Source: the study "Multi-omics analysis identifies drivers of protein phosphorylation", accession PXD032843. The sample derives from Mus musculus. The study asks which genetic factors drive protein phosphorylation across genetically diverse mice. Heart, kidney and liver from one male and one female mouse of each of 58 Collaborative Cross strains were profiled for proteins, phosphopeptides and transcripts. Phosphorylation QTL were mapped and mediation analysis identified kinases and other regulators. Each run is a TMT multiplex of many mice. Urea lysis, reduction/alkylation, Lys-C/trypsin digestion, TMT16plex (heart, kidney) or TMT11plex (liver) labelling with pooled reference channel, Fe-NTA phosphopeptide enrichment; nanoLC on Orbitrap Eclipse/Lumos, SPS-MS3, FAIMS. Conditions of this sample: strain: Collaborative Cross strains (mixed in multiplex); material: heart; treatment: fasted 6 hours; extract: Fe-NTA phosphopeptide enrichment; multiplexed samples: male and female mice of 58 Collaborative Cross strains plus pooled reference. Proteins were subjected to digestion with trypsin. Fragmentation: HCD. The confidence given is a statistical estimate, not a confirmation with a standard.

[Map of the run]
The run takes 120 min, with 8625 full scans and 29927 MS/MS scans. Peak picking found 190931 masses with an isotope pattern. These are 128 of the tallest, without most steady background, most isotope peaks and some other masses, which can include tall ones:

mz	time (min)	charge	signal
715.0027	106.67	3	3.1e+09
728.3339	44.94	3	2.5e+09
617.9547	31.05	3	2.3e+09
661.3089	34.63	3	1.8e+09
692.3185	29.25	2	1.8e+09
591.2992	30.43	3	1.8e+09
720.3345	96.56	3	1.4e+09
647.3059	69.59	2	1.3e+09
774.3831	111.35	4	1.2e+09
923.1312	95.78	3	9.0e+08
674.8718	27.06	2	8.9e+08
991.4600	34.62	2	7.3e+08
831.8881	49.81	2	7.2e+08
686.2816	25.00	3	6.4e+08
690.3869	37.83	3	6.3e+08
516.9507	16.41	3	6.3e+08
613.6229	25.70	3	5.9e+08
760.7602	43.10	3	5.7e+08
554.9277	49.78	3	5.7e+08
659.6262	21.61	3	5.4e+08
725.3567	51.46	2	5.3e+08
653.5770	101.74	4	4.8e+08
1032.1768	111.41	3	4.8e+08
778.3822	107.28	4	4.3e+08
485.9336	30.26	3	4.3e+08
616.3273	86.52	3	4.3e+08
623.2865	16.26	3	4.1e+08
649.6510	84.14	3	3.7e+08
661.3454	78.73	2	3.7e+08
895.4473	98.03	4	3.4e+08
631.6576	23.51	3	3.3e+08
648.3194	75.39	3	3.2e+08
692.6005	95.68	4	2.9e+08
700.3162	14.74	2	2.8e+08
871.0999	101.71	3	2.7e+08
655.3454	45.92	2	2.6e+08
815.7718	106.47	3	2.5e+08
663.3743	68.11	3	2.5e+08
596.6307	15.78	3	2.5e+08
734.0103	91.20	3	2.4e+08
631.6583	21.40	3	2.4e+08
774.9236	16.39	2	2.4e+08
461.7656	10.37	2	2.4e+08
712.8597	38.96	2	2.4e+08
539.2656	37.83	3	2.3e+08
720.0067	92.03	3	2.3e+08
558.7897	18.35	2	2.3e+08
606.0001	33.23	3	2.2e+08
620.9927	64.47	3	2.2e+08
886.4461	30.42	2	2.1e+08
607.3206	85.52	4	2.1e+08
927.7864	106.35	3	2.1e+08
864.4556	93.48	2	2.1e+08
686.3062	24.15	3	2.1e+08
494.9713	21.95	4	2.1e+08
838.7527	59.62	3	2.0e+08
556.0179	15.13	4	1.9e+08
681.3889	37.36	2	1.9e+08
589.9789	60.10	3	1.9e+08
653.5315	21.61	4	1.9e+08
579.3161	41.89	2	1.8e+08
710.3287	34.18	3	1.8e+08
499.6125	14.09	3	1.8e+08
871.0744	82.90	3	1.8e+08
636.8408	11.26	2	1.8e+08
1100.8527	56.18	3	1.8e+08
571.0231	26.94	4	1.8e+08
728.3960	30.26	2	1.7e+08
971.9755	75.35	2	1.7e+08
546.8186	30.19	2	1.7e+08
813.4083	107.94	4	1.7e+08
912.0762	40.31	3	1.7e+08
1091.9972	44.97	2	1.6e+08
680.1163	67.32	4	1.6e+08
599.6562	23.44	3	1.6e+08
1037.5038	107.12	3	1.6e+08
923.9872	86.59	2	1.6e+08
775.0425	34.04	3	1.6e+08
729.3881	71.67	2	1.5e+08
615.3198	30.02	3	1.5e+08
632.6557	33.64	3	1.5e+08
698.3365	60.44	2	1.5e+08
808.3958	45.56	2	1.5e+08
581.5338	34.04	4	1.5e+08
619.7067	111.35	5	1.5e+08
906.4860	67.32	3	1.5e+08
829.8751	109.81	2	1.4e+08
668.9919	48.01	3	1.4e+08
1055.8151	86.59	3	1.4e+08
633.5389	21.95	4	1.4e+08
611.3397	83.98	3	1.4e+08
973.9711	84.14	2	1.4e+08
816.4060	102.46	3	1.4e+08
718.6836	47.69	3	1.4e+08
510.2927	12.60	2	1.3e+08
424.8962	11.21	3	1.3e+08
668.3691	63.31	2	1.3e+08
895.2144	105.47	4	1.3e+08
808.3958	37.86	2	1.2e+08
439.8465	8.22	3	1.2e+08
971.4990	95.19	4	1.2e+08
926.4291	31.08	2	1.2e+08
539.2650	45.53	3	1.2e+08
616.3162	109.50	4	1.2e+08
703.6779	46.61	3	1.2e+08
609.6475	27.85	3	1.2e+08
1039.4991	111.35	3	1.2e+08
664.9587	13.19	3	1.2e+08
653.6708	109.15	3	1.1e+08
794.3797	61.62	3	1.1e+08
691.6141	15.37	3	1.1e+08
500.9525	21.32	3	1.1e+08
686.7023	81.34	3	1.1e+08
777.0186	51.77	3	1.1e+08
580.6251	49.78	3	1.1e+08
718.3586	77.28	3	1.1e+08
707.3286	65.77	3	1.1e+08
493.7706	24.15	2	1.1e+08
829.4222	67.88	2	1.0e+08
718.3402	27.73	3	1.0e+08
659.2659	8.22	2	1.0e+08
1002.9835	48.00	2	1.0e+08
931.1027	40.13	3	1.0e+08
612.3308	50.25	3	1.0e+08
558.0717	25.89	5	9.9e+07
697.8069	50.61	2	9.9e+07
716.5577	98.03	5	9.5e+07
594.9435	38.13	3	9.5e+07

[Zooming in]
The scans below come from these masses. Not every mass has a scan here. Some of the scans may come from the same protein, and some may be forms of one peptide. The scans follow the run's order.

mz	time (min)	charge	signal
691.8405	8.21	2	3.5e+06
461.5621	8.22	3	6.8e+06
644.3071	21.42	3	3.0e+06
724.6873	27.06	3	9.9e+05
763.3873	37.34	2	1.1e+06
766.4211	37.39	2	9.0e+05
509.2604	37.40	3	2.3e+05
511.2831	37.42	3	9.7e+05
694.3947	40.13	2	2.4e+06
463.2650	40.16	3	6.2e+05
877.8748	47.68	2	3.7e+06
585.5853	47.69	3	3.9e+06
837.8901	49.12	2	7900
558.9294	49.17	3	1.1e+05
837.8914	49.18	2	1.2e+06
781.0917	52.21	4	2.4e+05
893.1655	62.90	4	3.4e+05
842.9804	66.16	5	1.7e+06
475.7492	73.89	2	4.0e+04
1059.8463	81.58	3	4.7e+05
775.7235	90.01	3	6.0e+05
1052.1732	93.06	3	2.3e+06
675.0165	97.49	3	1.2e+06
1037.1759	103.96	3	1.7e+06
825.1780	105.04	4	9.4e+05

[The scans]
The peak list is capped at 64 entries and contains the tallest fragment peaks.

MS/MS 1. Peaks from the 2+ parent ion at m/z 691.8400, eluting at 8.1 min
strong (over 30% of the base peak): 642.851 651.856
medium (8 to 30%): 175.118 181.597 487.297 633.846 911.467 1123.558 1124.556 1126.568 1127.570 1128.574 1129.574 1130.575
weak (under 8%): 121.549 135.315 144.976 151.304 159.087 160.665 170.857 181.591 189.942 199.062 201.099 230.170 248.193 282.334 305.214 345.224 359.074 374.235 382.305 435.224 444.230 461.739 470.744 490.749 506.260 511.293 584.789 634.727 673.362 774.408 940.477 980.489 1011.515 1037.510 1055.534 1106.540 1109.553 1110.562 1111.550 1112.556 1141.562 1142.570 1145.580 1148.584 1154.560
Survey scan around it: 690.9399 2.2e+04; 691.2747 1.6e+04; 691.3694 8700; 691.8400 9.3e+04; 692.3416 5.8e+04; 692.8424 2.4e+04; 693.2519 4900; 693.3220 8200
Fragment assignments: y1 (175.118); intact tag (305.214); y3 (345.224); b6-H3PO4^2 (435.224); b7-H3PO4^2 (470.744); y5 (487.297); b8-H3PO4^2 (506.260); b2-H3PO4 (511.293); precursor-H3PO4^2 (642.851); y7 (673.362); y8 (774.408); y9 (911.467); b7-H3PO4 (940.477); b8-H3PO4 (1011.515)
Leading candidate: (tmtpro)-S(ph)HTGEAAAVR, very high, 99%
Protein: Bcl-2-like protein 13 (Bcl2l13, P59017)

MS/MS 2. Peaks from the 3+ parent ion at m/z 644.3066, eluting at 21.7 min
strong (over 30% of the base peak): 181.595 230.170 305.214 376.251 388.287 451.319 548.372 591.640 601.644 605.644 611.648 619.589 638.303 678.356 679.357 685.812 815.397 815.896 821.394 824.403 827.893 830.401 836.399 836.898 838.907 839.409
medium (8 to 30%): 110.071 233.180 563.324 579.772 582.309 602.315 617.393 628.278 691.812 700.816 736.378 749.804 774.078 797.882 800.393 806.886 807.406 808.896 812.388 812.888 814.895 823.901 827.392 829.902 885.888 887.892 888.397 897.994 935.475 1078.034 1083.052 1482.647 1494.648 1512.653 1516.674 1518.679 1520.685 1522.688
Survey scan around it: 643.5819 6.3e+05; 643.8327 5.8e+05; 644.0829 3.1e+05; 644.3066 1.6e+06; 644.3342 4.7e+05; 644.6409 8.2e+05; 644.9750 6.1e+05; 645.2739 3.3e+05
Fragment assignments: -
Leading candidate: unassigned

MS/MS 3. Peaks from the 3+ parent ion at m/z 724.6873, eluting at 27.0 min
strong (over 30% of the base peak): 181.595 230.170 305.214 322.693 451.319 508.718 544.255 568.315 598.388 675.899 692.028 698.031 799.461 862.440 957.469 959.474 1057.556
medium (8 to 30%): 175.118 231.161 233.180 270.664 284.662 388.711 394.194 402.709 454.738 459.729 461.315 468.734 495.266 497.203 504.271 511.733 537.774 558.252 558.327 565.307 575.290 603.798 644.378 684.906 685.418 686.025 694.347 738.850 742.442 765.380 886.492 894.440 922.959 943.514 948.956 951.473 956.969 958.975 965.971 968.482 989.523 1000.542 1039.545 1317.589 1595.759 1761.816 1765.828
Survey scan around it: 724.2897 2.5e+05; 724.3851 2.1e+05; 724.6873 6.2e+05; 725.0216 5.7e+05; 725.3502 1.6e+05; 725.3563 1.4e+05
Fragment assignments: b1^2 (231.161); intact tag (305.214); b3-H3PO4^2 (322.693); b4-H3PO4^2 (402.709); y1 (451.319); b5-H3PO4^2 (459.729); b1 (461.315); b5^2 (508.718); b7-H3PO4^2 (537.774); b6^2 (558.252); b2-NH3 (558.327); y2 (598.388); b3-H3PO4 (644.378); y3 (685.418); precursor-H3PO4^3 (692.028); b13-H3PO4^2 (738.850); y4 (742.442); y5 (799.461); y6 (886.492); y7 (943.514); y8 (1000.542); y9-H2O (1039.545); y9 (1057.556)
Leading candidate: (tmtpro)-RNS(ph)C(cam)NVGGGSGGSFK(tmtpro), very high, 99%
Protein: 7SK snRNA methylphosphate capping enzyme (Mepce, Q8K3A9)

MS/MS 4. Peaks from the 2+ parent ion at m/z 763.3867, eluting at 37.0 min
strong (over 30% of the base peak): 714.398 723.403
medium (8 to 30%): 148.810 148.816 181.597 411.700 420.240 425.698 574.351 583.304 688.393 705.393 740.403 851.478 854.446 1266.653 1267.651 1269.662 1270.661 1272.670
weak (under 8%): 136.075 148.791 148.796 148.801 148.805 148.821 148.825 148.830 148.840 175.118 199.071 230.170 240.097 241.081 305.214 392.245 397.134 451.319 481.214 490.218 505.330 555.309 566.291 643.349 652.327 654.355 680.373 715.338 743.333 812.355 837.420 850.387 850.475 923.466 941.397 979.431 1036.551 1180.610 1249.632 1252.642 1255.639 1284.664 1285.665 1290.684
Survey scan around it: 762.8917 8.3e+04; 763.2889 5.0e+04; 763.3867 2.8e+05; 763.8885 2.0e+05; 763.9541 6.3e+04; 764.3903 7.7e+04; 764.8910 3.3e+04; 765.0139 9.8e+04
Fragment assignments: y1 (175.118); intact tag (305.214); b1 (392.245); b2 (505.330); int. PPGSNL (566.291); b3-H3PO4 (574.351); y6 (643.349); b4-H3PO4 (688.393); precursor-H3PO4^2 (714.398); y7 (740.403); y8-NH3 (837.420); y8 (854.446); y9-H3PO4 (923.466); y10-H3PO4 (1036.551)
Leading candidate: (tmtpro)-SIS(ph)NPPGSNLR, very high, 99%
Protein: Serine/threonine-protein kinase WNK1 (Wnk1, P83741)

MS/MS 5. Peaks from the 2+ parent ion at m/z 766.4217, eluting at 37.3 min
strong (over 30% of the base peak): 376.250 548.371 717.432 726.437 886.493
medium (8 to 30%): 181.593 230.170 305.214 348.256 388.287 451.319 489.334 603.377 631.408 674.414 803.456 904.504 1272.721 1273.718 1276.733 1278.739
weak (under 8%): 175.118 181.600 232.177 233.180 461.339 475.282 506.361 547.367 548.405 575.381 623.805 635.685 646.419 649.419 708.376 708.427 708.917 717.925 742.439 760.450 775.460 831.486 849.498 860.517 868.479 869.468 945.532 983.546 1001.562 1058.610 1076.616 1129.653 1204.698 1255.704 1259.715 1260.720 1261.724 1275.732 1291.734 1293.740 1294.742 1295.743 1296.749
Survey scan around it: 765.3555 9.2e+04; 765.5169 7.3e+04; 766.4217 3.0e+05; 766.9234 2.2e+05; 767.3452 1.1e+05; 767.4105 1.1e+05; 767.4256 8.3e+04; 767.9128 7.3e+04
Fragment assignments: intact tag (305.214); a1 (348.256); b1 (376.250); y1 (451.319); a2 (461.339); b2 (489.334); y2 (548.371); a3 (575.381); b3 (603.377); y3-H3PO4 (631.408); a4 (646.419); b4 (674.414); precursor-H3PO4^2 (717.432); y4-H3PO4 (760.450); a5 (775.460); b5 (803.456); y5-H3PO4 (831.486); b6-H3PO4 (886.493); y6-H3PO4 (945.532); b7-H3PO4 (983.546); y7-H3PO4 (1058.610)
Leading candidate: (tmtpro)-ALNAET(ph)PK(tmtpro), very high, 99%
Protein: 7SK snRNA methylphosphate capping enzyme (Mepce, Q8K3A9)

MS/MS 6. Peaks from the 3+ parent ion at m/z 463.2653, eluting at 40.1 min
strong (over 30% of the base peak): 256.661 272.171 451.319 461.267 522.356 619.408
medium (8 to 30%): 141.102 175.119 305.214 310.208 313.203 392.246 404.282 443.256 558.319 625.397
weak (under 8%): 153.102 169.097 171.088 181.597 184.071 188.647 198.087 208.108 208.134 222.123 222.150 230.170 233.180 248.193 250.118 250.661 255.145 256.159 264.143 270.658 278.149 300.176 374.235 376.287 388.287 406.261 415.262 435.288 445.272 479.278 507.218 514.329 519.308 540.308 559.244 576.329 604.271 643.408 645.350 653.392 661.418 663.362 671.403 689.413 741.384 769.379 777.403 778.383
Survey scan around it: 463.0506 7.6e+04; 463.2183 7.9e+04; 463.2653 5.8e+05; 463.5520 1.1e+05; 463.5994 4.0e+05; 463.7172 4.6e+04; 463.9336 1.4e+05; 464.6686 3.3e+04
Fragment assignments: intact tag (305.214); y3^2 (310.208); b1 (392.246); y1 (451.319); b2-H3PO4 (461.267); y2 (522.356); b3-H3PO4 (558.319); b2 (559.244); y3 (619.408); b4-H3PO4 (671.403); a4 (741.384); b4 (769.379)
Leading candidate: (tmtpro)-SS(ph)PLPAK(tmtpro), very high, 99%
Protein: 7SK snRNA methylphosphate capping enzyme (Mepce, Q8K3A9) (or a close relative)

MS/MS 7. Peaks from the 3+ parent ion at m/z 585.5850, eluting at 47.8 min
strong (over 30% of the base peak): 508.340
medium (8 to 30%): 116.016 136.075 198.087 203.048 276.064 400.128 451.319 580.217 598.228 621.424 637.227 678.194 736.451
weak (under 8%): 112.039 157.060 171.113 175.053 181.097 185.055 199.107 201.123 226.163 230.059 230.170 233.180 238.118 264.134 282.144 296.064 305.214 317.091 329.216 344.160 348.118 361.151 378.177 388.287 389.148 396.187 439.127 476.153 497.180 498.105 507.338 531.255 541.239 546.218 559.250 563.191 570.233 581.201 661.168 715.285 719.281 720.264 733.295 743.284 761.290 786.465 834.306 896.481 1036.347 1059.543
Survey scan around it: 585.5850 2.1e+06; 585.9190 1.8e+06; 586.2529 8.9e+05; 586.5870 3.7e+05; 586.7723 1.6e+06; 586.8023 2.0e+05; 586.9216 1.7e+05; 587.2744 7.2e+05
Fragment assignments: Imm-Y (136.075); int. LG (171.113); a1 (175.053); int. PT-H2O (181.097); int. PT (199.107); b1 (203.048); y1^2 (226.163); int. C(cam)D (276.064); int. NT(ph) (296.064); intact tag (305.214); b2 (317.091); int. C(cam)DL (389.148); b3-H3PO4 (400.128); int. YC(cam)D (439.127); y1 (451.319); b4-H3PO4 (497.180); b3 (498.105); y2 (508.340); b5-H3PO4 (598.228); y3 (621.424); int. PTYC(cam)D (637.227); b5-H2O (678.194); y4 (736.451); b6-H3PO4 (761.290); y5 (896.481); b8-H3PO4 (1036.347); y6 (1059.543)
Leading candidate: (ac)-C(cam)NT(ph)PTYC(cam)DLGK(tmtpro), very high, 99%
Protein: Non-selective voltage-gated ion channel VDAC3 (Vdac3, Q60931)

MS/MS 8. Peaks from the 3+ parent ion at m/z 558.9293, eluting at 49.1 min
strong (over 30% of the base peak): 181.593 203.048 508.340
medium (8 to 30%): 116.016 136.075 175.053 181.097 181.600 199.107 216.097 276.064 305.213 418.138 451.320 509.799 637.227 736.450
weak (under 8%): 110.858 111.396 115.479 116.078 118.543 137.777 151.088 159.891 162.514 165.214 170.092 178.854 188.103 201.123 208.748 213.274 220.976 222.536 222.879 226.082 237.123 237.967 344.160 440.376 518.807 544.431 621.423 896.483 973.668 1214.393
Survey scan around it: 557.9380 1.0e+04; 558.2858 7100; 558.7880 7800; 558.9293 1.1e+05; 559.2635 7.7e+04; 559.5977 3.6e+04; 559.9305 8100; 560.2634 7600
Relative to scan 7, this peptide measures about 79.97 Da lighter. Recurring here: scan 7's b1, y1, y2, y3, y4 and y5. Shifted by that mass: that scan's b3 to 418.138.
Fragment assignments: Imm-Y (136.075); a1 (175.053); int. TP-H2O (181.097); int. NT-CO (188.103); int. TP (199.107); b1 (203.048); int. NT (216.097); int. C(cam)D (276.064); intact tag (305.213); b3 (418.138); y1 (451.320); y2 (508.340); y3 (621.423); int. PTYC(cam)D (637.227); y4 (736.450); y5 (896.483)
Leading candidate: (ac)-C(cam)NTPTYC(cam)DLGK(tmtpro), very high, 99%
Protein: Non-selective voltage-gated ion channel VDAC3 (Vdac3, Q60931)

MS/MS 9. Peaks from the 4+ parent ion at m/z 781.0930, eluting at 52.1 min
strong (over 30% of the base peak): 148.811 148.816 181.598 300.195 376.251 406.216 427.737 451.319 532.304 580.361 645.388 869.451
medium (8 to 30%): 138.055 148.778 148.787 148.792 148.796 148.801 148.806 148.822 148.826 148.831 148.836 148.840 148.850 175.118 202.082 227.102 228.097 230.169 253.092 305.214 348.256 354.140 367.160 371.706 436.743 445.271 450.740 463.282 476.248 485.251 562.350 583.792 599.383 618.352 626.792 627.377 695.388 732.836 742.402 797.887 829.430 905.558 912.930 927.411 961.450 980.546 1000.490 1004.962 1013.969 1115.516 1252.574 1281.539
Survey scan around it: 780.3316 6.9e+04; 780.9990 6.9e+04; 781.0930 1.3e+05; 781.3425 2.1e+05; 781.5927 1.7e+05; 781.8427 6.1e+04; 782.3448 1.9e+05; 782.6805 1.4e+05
Fragment assignments: intact tag (305.214); a1 (348.256); int. THD (354.140); b1 (376.251); b2-H2O (445.271); y1 (451.319); b2 (463.282); b3-H3PO4 (532.304); y2-H2O (562.350); y2 (580.361); y8^2 (626.792); b4-H3PO4 (645.388); y3 (695.388); y10-NH3^2 (732.836); y11^2 (797.887); y5 (869.451); y13^2 (912.930); b6-H3PO4 (927.411); y6 (1000.490); y15-NH3^2 (1004.962); y7 (1115.516); y8 (1252.574)
Leading candidate: (tmtpro)-ASS(ph)IDS(ph)ASNTELQTHDMSSDEK(tmtpro), moderate, 80% or (tmtpro)-ASS(ph)IDSAS(ph)NTELQTHDMSSDEK(tmtpro), very low, 15%
Positional isomers that this scan does not fully resolve.
Protein: Lipopolysaccharide-responsive and beige-like anchor protein (Lrba, Q9ESE1)

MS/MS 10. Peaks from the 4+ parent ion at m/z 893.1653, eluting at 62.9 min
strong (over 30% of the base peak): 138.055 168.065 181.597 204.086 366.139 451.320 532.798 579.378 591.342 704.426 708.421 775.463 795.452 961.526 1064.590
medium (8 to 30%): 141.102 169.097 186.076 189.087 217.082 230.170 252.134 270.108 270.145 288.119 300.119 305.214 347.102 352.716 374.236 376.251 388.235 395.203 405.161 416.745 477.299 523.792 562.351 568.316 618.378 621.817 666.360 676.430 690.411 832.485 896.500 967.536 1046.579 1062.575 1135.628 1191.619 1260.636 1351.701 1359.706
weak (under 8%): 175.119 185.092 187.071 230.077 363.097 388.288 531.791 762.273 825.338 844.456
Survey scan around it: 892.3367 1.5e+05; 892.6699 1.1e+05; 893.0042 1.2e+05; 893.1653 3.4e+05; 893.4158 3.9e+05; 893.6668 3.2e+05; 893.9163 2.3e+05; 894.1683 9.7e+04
Fragment assignments: int. AP-CO (141.102); int. AP (169.097); int. GE (187.071); int. TS (189.087); int. SE (217.082); int. DN (230.077); int. PAT-H2O (252.134); int. GET-H2O (270.108); int. PAT (270.145); int. GET (288.119); intact tag (305.214); int. DC(cam)A (347.102); int. SDC(cam) (363.097); b1 (376.251); y1 (451.320); b2 (477.299); y7-H2O^2 (523.792); y7^2 (532.798); y2-NH3 (562.351); y8^2 (568.316); y2 (579.378); b3 (591.342); a4 (676.430); y3-H2O (690.411); b4 (704.426); y3 (708.421); b5 (775.463); y4 (795.452); b6 (832.485); y5 (896.500); b7 (961.526); y6 (967.536); y7-H2O (1046.579); b8 (1062.575); y7 (1064.590); y8 (1135.628); b9 (1191.619); b10-H3PO4 (1260.636); y10 (1351.701); b11-H3PO4 (1359.706)
Leading candidate: (tmtpro)-ATNLAGETES(ph)VSDC(cam)ADNVSEAPATSEQK(tmtpro), moderate, 75% or (tmtpro)-ATNLAGETESVS(ph)DC(cam)ADNVSEAPATSEQK(tmtpro), very low, 20%
Positional isomers that this scan does not fully resolve.
Protein: Lipopolysaccharide-responsive and beige-like anchor protein (Lrba, Q9ESE1)

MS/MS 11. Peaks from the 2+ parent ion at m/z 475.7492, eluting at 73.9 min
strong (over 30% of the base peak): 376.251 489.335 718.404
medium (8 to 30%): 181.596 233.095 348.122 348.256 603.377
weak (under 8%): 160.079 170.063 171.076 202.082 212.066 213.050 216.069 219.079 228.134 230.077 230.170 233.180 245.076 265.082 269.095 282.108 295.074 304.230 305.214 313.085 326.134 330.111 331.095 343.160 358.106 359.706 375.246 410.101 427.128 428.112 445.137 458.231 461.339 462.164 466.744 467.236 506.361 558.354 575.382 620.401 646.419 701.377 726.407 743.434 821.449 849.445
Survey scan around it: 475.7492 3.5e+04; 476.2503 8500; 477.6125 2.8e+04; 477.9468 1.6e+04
Fragment assignments: -
Leading candidate: unidentified

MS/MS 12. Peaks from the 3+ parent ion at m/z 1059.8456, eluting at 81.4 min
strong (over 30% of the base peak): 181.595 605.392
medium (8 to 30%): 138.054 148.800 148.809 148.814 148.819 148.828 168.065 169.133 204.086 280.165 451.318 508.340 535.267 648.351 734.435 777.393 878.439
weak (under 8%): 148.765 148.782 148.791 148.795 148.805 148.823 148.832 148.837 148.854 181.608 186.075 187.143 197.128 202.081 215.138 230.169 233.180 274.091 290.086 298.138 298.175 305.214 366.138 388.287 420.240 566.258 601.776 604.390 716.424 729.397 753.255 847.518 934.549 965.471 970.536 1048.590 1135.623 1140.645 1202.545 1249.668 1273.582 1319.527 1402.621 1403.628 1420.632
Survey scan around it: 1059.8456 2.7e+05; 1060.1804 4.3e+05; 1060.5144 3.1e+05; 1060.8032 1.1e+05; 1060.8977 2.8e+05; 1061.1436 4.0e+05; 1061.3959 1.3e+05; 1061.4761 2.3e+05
Fragment assignments: int. PV-CO (169.133); int. TI-CO (187.143); int. PV (197.128); int. NS (202.081); int. TI (215.138); int. PVT-H2O (280.165); int. AEP (298.138); int. PVT (298.175); intact tag (305.214); b1 (420.240); y1 (451.318); y2 (508.340); b2 (535.267); y3 (605.392); b3 (648.351); y4-H2O (716.424); y4 (734.435); b4 (777.393); y5 (847.518); b5 (878.439); y6 (934.549); b6 (965.471); y7 (1048.590); y8 (1135.623); y9 (1249.668); b11-H3PO4 (1420.632)
Leading candidate: (tmtpro)-DDLETSS(ph)DAAEPVTINSNSLEPGK(tmtpro), high, 90% or (tmtpro)-DDLETS(ph)SDAAEPVTINSNSLEPGK(tmtpro), very low, 5%
Positional isomers that this scan does not fully resolve.
Protein: Lipopolysaccharide-responsive and beige-like anchor protein (Lrba, Q9ESE1)

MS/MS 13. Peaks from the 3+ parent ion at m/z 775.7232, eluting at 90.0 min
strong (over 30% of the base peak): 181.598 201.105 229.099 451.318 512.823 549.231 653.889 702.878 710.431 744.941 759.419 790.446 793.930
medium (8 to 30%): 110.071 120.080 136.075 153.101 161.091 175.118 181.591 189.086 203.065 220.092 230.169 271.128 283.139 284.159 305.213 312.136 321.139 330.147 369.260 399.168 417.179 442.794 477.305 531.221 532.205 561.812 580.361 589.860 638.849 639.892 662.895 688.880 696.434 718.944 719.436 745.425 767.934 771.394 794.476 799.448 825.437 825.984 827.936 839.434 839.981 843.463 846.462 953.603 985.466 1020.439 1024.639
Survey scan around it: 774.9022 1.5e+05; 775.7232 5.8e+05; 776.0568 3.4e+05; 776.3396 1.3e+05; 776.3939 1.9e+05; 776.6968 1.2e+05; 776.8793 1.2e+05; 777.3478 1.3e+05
Fragment assignments: Imm-F (120.080); int. TS-CO (161.091); int. TS (189.086); int. PM-CO (201.105); y2-NH3 (203.065); y2 (220.092); int. PM (229.099); int. PGQ (283.139); intact tag (305.213); int. PMT-H2O (312.136); y3 (321.139); int. PMT (330.147); b1^2 (369.260); int. PMTS (417.179); b2^2 (442.794); b3-H3PO4^2 (477.305); b4-H3PO4^2 (512.823); y5-H2O (531.221); y5-NH3 (532.205); y5 (549.231); b4^2 (561.812); b6-H3PO4^2 (589.860); b6^2 (638.849); b7-H3PO4^2 (653.889); b7^2 (702.878); b8-H3PO4^2 (710.431); b8^2 (759.419); b9-H3PO4^2 (790.446); b9^2 (839.434); b10-H3PO4^2 (839.981); b3-H3PO4 (953.603); b4-H3PO4 (1024.639)
Leading candidate: (tmtpro)-K(tmtpro)FS(ph)APGQLC(cam)VPMTSN, very high, 99%
Protein: Serine/threonine-protein kinase WNK1 (Wnk1, P83741)

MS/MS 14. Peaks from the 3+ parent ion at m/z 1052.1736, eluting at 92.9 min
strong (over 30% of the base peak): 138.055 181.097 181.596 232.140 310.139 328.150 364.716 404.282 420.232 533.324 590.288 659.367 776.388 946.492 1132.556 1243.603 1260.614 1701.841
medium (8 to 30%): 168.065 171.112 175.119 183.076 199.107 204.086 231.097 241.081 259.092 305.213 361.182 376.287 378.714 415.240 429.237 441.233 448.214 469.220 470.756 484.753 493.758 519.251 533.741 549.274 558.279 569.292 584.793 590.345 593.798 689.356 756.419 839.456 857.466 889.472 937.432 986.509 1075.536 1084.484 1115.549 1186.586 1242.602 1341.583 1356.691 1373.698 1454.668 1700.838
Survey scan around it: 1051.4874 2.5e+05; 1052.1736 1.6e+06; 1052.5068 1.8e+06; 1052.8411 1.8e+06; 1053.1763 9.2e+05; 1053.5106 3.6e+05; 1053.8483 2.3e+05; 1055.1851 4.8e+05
Fragment assignments: int. GL (171.112); y1 (175.119); y3^2 (181.097); int. PT (199.107); int. TE (231.097); y2 (232.140); int. EE-H2O (241.081); int. EE (259.092); intact tag (305.213); int. PTE-H2O (310.139); int. PTE (328.150); y3 (361.182); a1 (376.287); b1 (404.282); int. LPTE (441.233); y4 (448.214); y5 (519.251); b2 (533.324); int. PTELQ (569.292); y6 (590.288); b3 (590.345); b4-H3PO4 (659.367); y7 (689.356); b5-H3PO4 (756.419); y8 (776.388); b6-H3PO4 (857.466); y9 (889.472); b6-H2O (937.432); y10 (946.492); b7-H3PO4 (986.509); y11 (1075.536); b7 (1084.484); b8-H3PO4 (1115.549); y12 (1132.556); b9-H3PO4 (1186.586); y13-H2O (1242.602); b10-H3PO4 (1243.603); y13 (1260.614); b10 (1341.583); b11-H3PO4 (1356.691); y14 (1373.698); b11 (1454.668); y17 (1700.838); y17 13C (1701.841)
Leading candidate: (tmtpro)-VEGS(ph)PTEEAGLPTELQGEGLSVAASEGR, very high, 99%
Protein: a variant or close relative of Lipopolysaccharide-responsive and beige-like anchor protein (Lrba, Q9ESE1)

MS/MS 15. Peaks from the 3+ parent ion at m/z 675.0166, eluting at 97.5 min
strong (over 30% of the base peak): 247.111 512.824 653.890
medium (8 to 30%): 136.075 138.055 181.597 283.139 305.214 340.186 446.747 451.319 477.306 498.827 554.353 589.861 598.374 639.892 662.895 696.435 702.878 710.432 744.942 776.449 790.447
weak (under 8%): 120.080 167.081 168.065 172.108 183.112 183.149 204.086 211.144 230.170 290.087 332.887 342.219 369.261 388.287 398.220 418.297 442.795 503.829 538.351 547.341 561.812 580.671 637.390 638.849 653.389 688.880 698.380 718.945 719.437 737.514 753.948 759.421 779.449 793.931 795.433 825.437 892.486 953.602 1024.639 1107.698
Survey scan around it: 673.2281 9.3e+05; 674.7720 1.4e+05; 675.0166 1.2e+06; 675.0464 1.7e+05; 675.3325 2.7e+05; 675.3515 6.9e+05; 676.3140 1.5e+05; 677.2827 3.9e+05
Against scan 13, this peptide measures about 302.12 Da lighter. Recurring here: that scan's b1^2, b2^2, b4^2, b6^2, b7^2 and b8^2. Moved by the same mass: scan 13's y5 to 247.111 (y2 here).
Fragment assignments: Imm-F (120.080); y2 (247.111); int. PGQ (283.139); intact tag (305.214); b1^2 (369.261); b2^2 (442.795); b3-H3PO4^2 (477.306); b4-H3PO4^2 (512.824); b4^2 (561.812); b6-H3PO4^2 (589.861); b6^2 (638.849); b7-H3PO4^2 (653.890); b7^2 (702.878); b8-H3PO4^2 (710.432); b1 (737.514); b8^2 (759.421); b9-H3PO4^2 (790.447); b3-H3PO4 (953.602); b4-H3PO4 (1024.639)
Leading candidate: (tmtpro)-K(tmtpro)FS(ph)APGQLC(cam)VPM, very high, 99%
Protein: Serine/threonine-protein kinase WNK1 (Wnk1, P83741)

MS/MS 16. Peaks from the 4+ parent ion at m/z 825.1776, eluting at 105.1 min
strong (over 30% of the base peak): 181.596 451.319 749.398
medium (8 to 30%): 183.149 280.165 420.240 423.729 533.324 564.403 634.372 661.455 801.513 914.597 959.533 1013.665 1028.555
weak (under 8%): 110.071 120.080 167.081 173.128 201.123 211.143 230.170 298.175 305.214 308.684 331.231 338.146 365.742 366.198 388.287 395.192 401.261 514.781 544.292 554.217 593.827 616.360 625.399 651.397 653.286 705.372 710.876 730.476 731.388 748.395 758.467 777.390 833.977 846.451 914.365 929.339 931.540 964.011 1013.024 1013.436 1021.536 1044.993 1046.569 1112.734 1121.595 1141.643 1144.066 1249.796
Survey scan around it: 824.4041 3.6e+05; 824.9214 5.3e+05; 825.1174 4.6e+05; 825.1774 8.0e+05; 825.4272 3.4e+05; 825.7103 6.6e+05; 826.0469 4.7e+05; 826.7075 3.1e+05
Fragment assignments: Imm-H (110.071); int. LS-CO (173.128); int. PL-CO (183.149); int. LS (201.123); int. PL (211.143); int. PLS-H2O (280.165); int. PLS (298.175); intact tag (305.214); y3^2 (331.231); int. EAH (338.146); y4-H3PO4^2 (365.742); y5-H3PO4^2 (401.261); b1 (420.240); y1 (451.319); b2 (533.324); y2 (564.403); b3-H2O (616.360); y9-H3PO4^2 (625.399); b3 (634.372); y3 (661.455); y4-H3PO4 (730.476); b4-H2O (731.388); b4 (749.398); y5-H3PO4 (801.513); b5 (846.451); y6-H3PO4 (914.597); a6 (931.540); b6 (959.533); y15-H3PO4^2 (964.011); y7-H3PO4 (1013.665); b7-H2O (1028.555); b7 (1046.569); y8-H3PO4 (1112.734); b8-H2O (1141.643); y9-H3PO4 (1249.796)
Leading candidate: (tmtpro)-DITDPLSLNTC(cam)TDEAHVVLAS(ph)PLK(tmtpro), very high, 99%
Protein: 7SK snRNA methylphosphate capping enzyme (Mepce, Q8K3A9)

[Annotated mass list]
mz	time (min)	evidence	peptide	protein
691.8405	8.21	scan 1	(tmtpro)-S(ph)HTGEAAAVR	Bcl2l13
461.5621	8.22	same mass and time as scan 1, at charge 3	(tmtpro)-S(ph)HTGEAAAVR	Bcl2l13
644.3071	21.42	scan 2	unknown	-
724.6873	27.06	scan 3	(tmtpro)-RNS(ph)C(cam)NVGGGSGGSFK(tmtpro)	Mepce
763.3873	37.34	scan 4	(tmtpro)-SIS(ph)NPPGSNLR	Wnk1
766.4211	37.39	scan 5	(tmtpro)-ALNAET(ph)PK(tmtpro)	Mepce
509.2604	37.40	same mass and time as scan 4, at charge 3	(tmtpro)-SIS(ph)NPPGSNLR	Wnk1
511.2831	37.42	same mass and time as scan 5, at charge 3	(tmtpro)-ALNAET(ph)PK(tmtpro)	Mepce
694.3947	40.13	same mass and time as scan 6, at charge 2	(tmtpro)-SS(ph)PLPAK(tmtpro)	Mepce (or a close relative)
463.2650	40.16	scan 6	(tmtpro)-SS(ph)PLPAK(tmtpro)	Mepce (or a close relative)
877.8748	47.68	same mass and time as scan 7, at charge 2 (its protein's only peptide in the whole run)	(ac)-C(cam)NT(ph)PTYC(cam)DLGK(tmtpro)	Vdac3 (rests on one peptide)
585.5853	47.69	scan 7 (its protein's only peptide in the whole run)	(ac)-C(cam)NT(ph)PTYC(cam)DLGK(tmtpro)	Vdac3 (rests on one peptide)
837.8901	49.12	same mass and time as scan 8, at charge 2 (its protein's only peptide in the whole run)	(ac)-C(cam)NTPTYC(cam)DLGK(tmtpro)	Vdac3 (rests on one peptide)
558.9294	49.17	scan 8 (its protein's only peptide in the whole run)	(ac)-C(cam)NTPTYC(cam)DLGK(tmtpro)	Vdac3 (rests on one peptide)
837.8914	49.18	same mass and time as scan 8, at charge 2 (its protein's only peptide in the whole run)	(ac)-C(cam)NTPTYC(cam)DLGK(tmtpro)	Vdac3 (rests on one peptide)
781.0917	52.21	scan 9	(tmtpro)-ASS(ph)IDS(ph)ASNTELQTHDMSSDEK(tmtpro) (site uncertain)	Lrba
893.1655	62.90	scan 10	(tmtpro)-ATNLAGETES(ph)VSDC(cam)ADNVSEAPATSEQK(tmtpro) (site uncertain)	Lrba
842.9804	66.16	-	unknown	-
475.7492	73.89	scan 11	unknown	-
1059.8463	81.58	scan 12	(tmtpro)-DDLETSS(ph)DAAEPVTINSNSLEPGK(tmtpro) (site uncertain)	Lrba
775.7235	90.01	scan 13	(tmtpro)-K(tmtpro)FS(ph)APGQLC(cam)VPMTSN	Wnk1
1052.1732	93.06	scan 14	(tmtpro)-VEGS(ph)PTEEAGLPTELQGEGLSVAASEGR	a variant or close relative of Lrba
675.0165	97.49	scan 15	(tmtpro)-K(tmtpro)FS(ph)APGQLC(cam)VPM	Wnk1
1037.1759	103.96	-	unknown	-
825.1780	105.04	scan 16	(tmtpro)-DITDPLSLNTC(cam)TDEAHVVLAS(ph)PLK(tmtpro)	Mepce

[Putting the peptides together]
- Scans 3, 5, 6 and 16: 4 peptides of 7SK snRNA methylphosphate capping enzyme (Mepce, Q8K3A9). These scans cover residues 124-138, 183-197 and 209-232 of its 666 residues. 1 of the peptides could also come from a close relative.
- Scans 4, 13 and 15: 3 peptides of Serine/threonine-protein kinase WNK1 (Wnk1, P83741). These scans cover residues 2279-2293 and 2365-2375 of its 2377 residues.
- Scans 9, 10, 12 and 14: 4 peptides of Lipopolysaccharide-responsive and beige-like anchor protein (Lrba, Q9ESE1) or of its close relatives.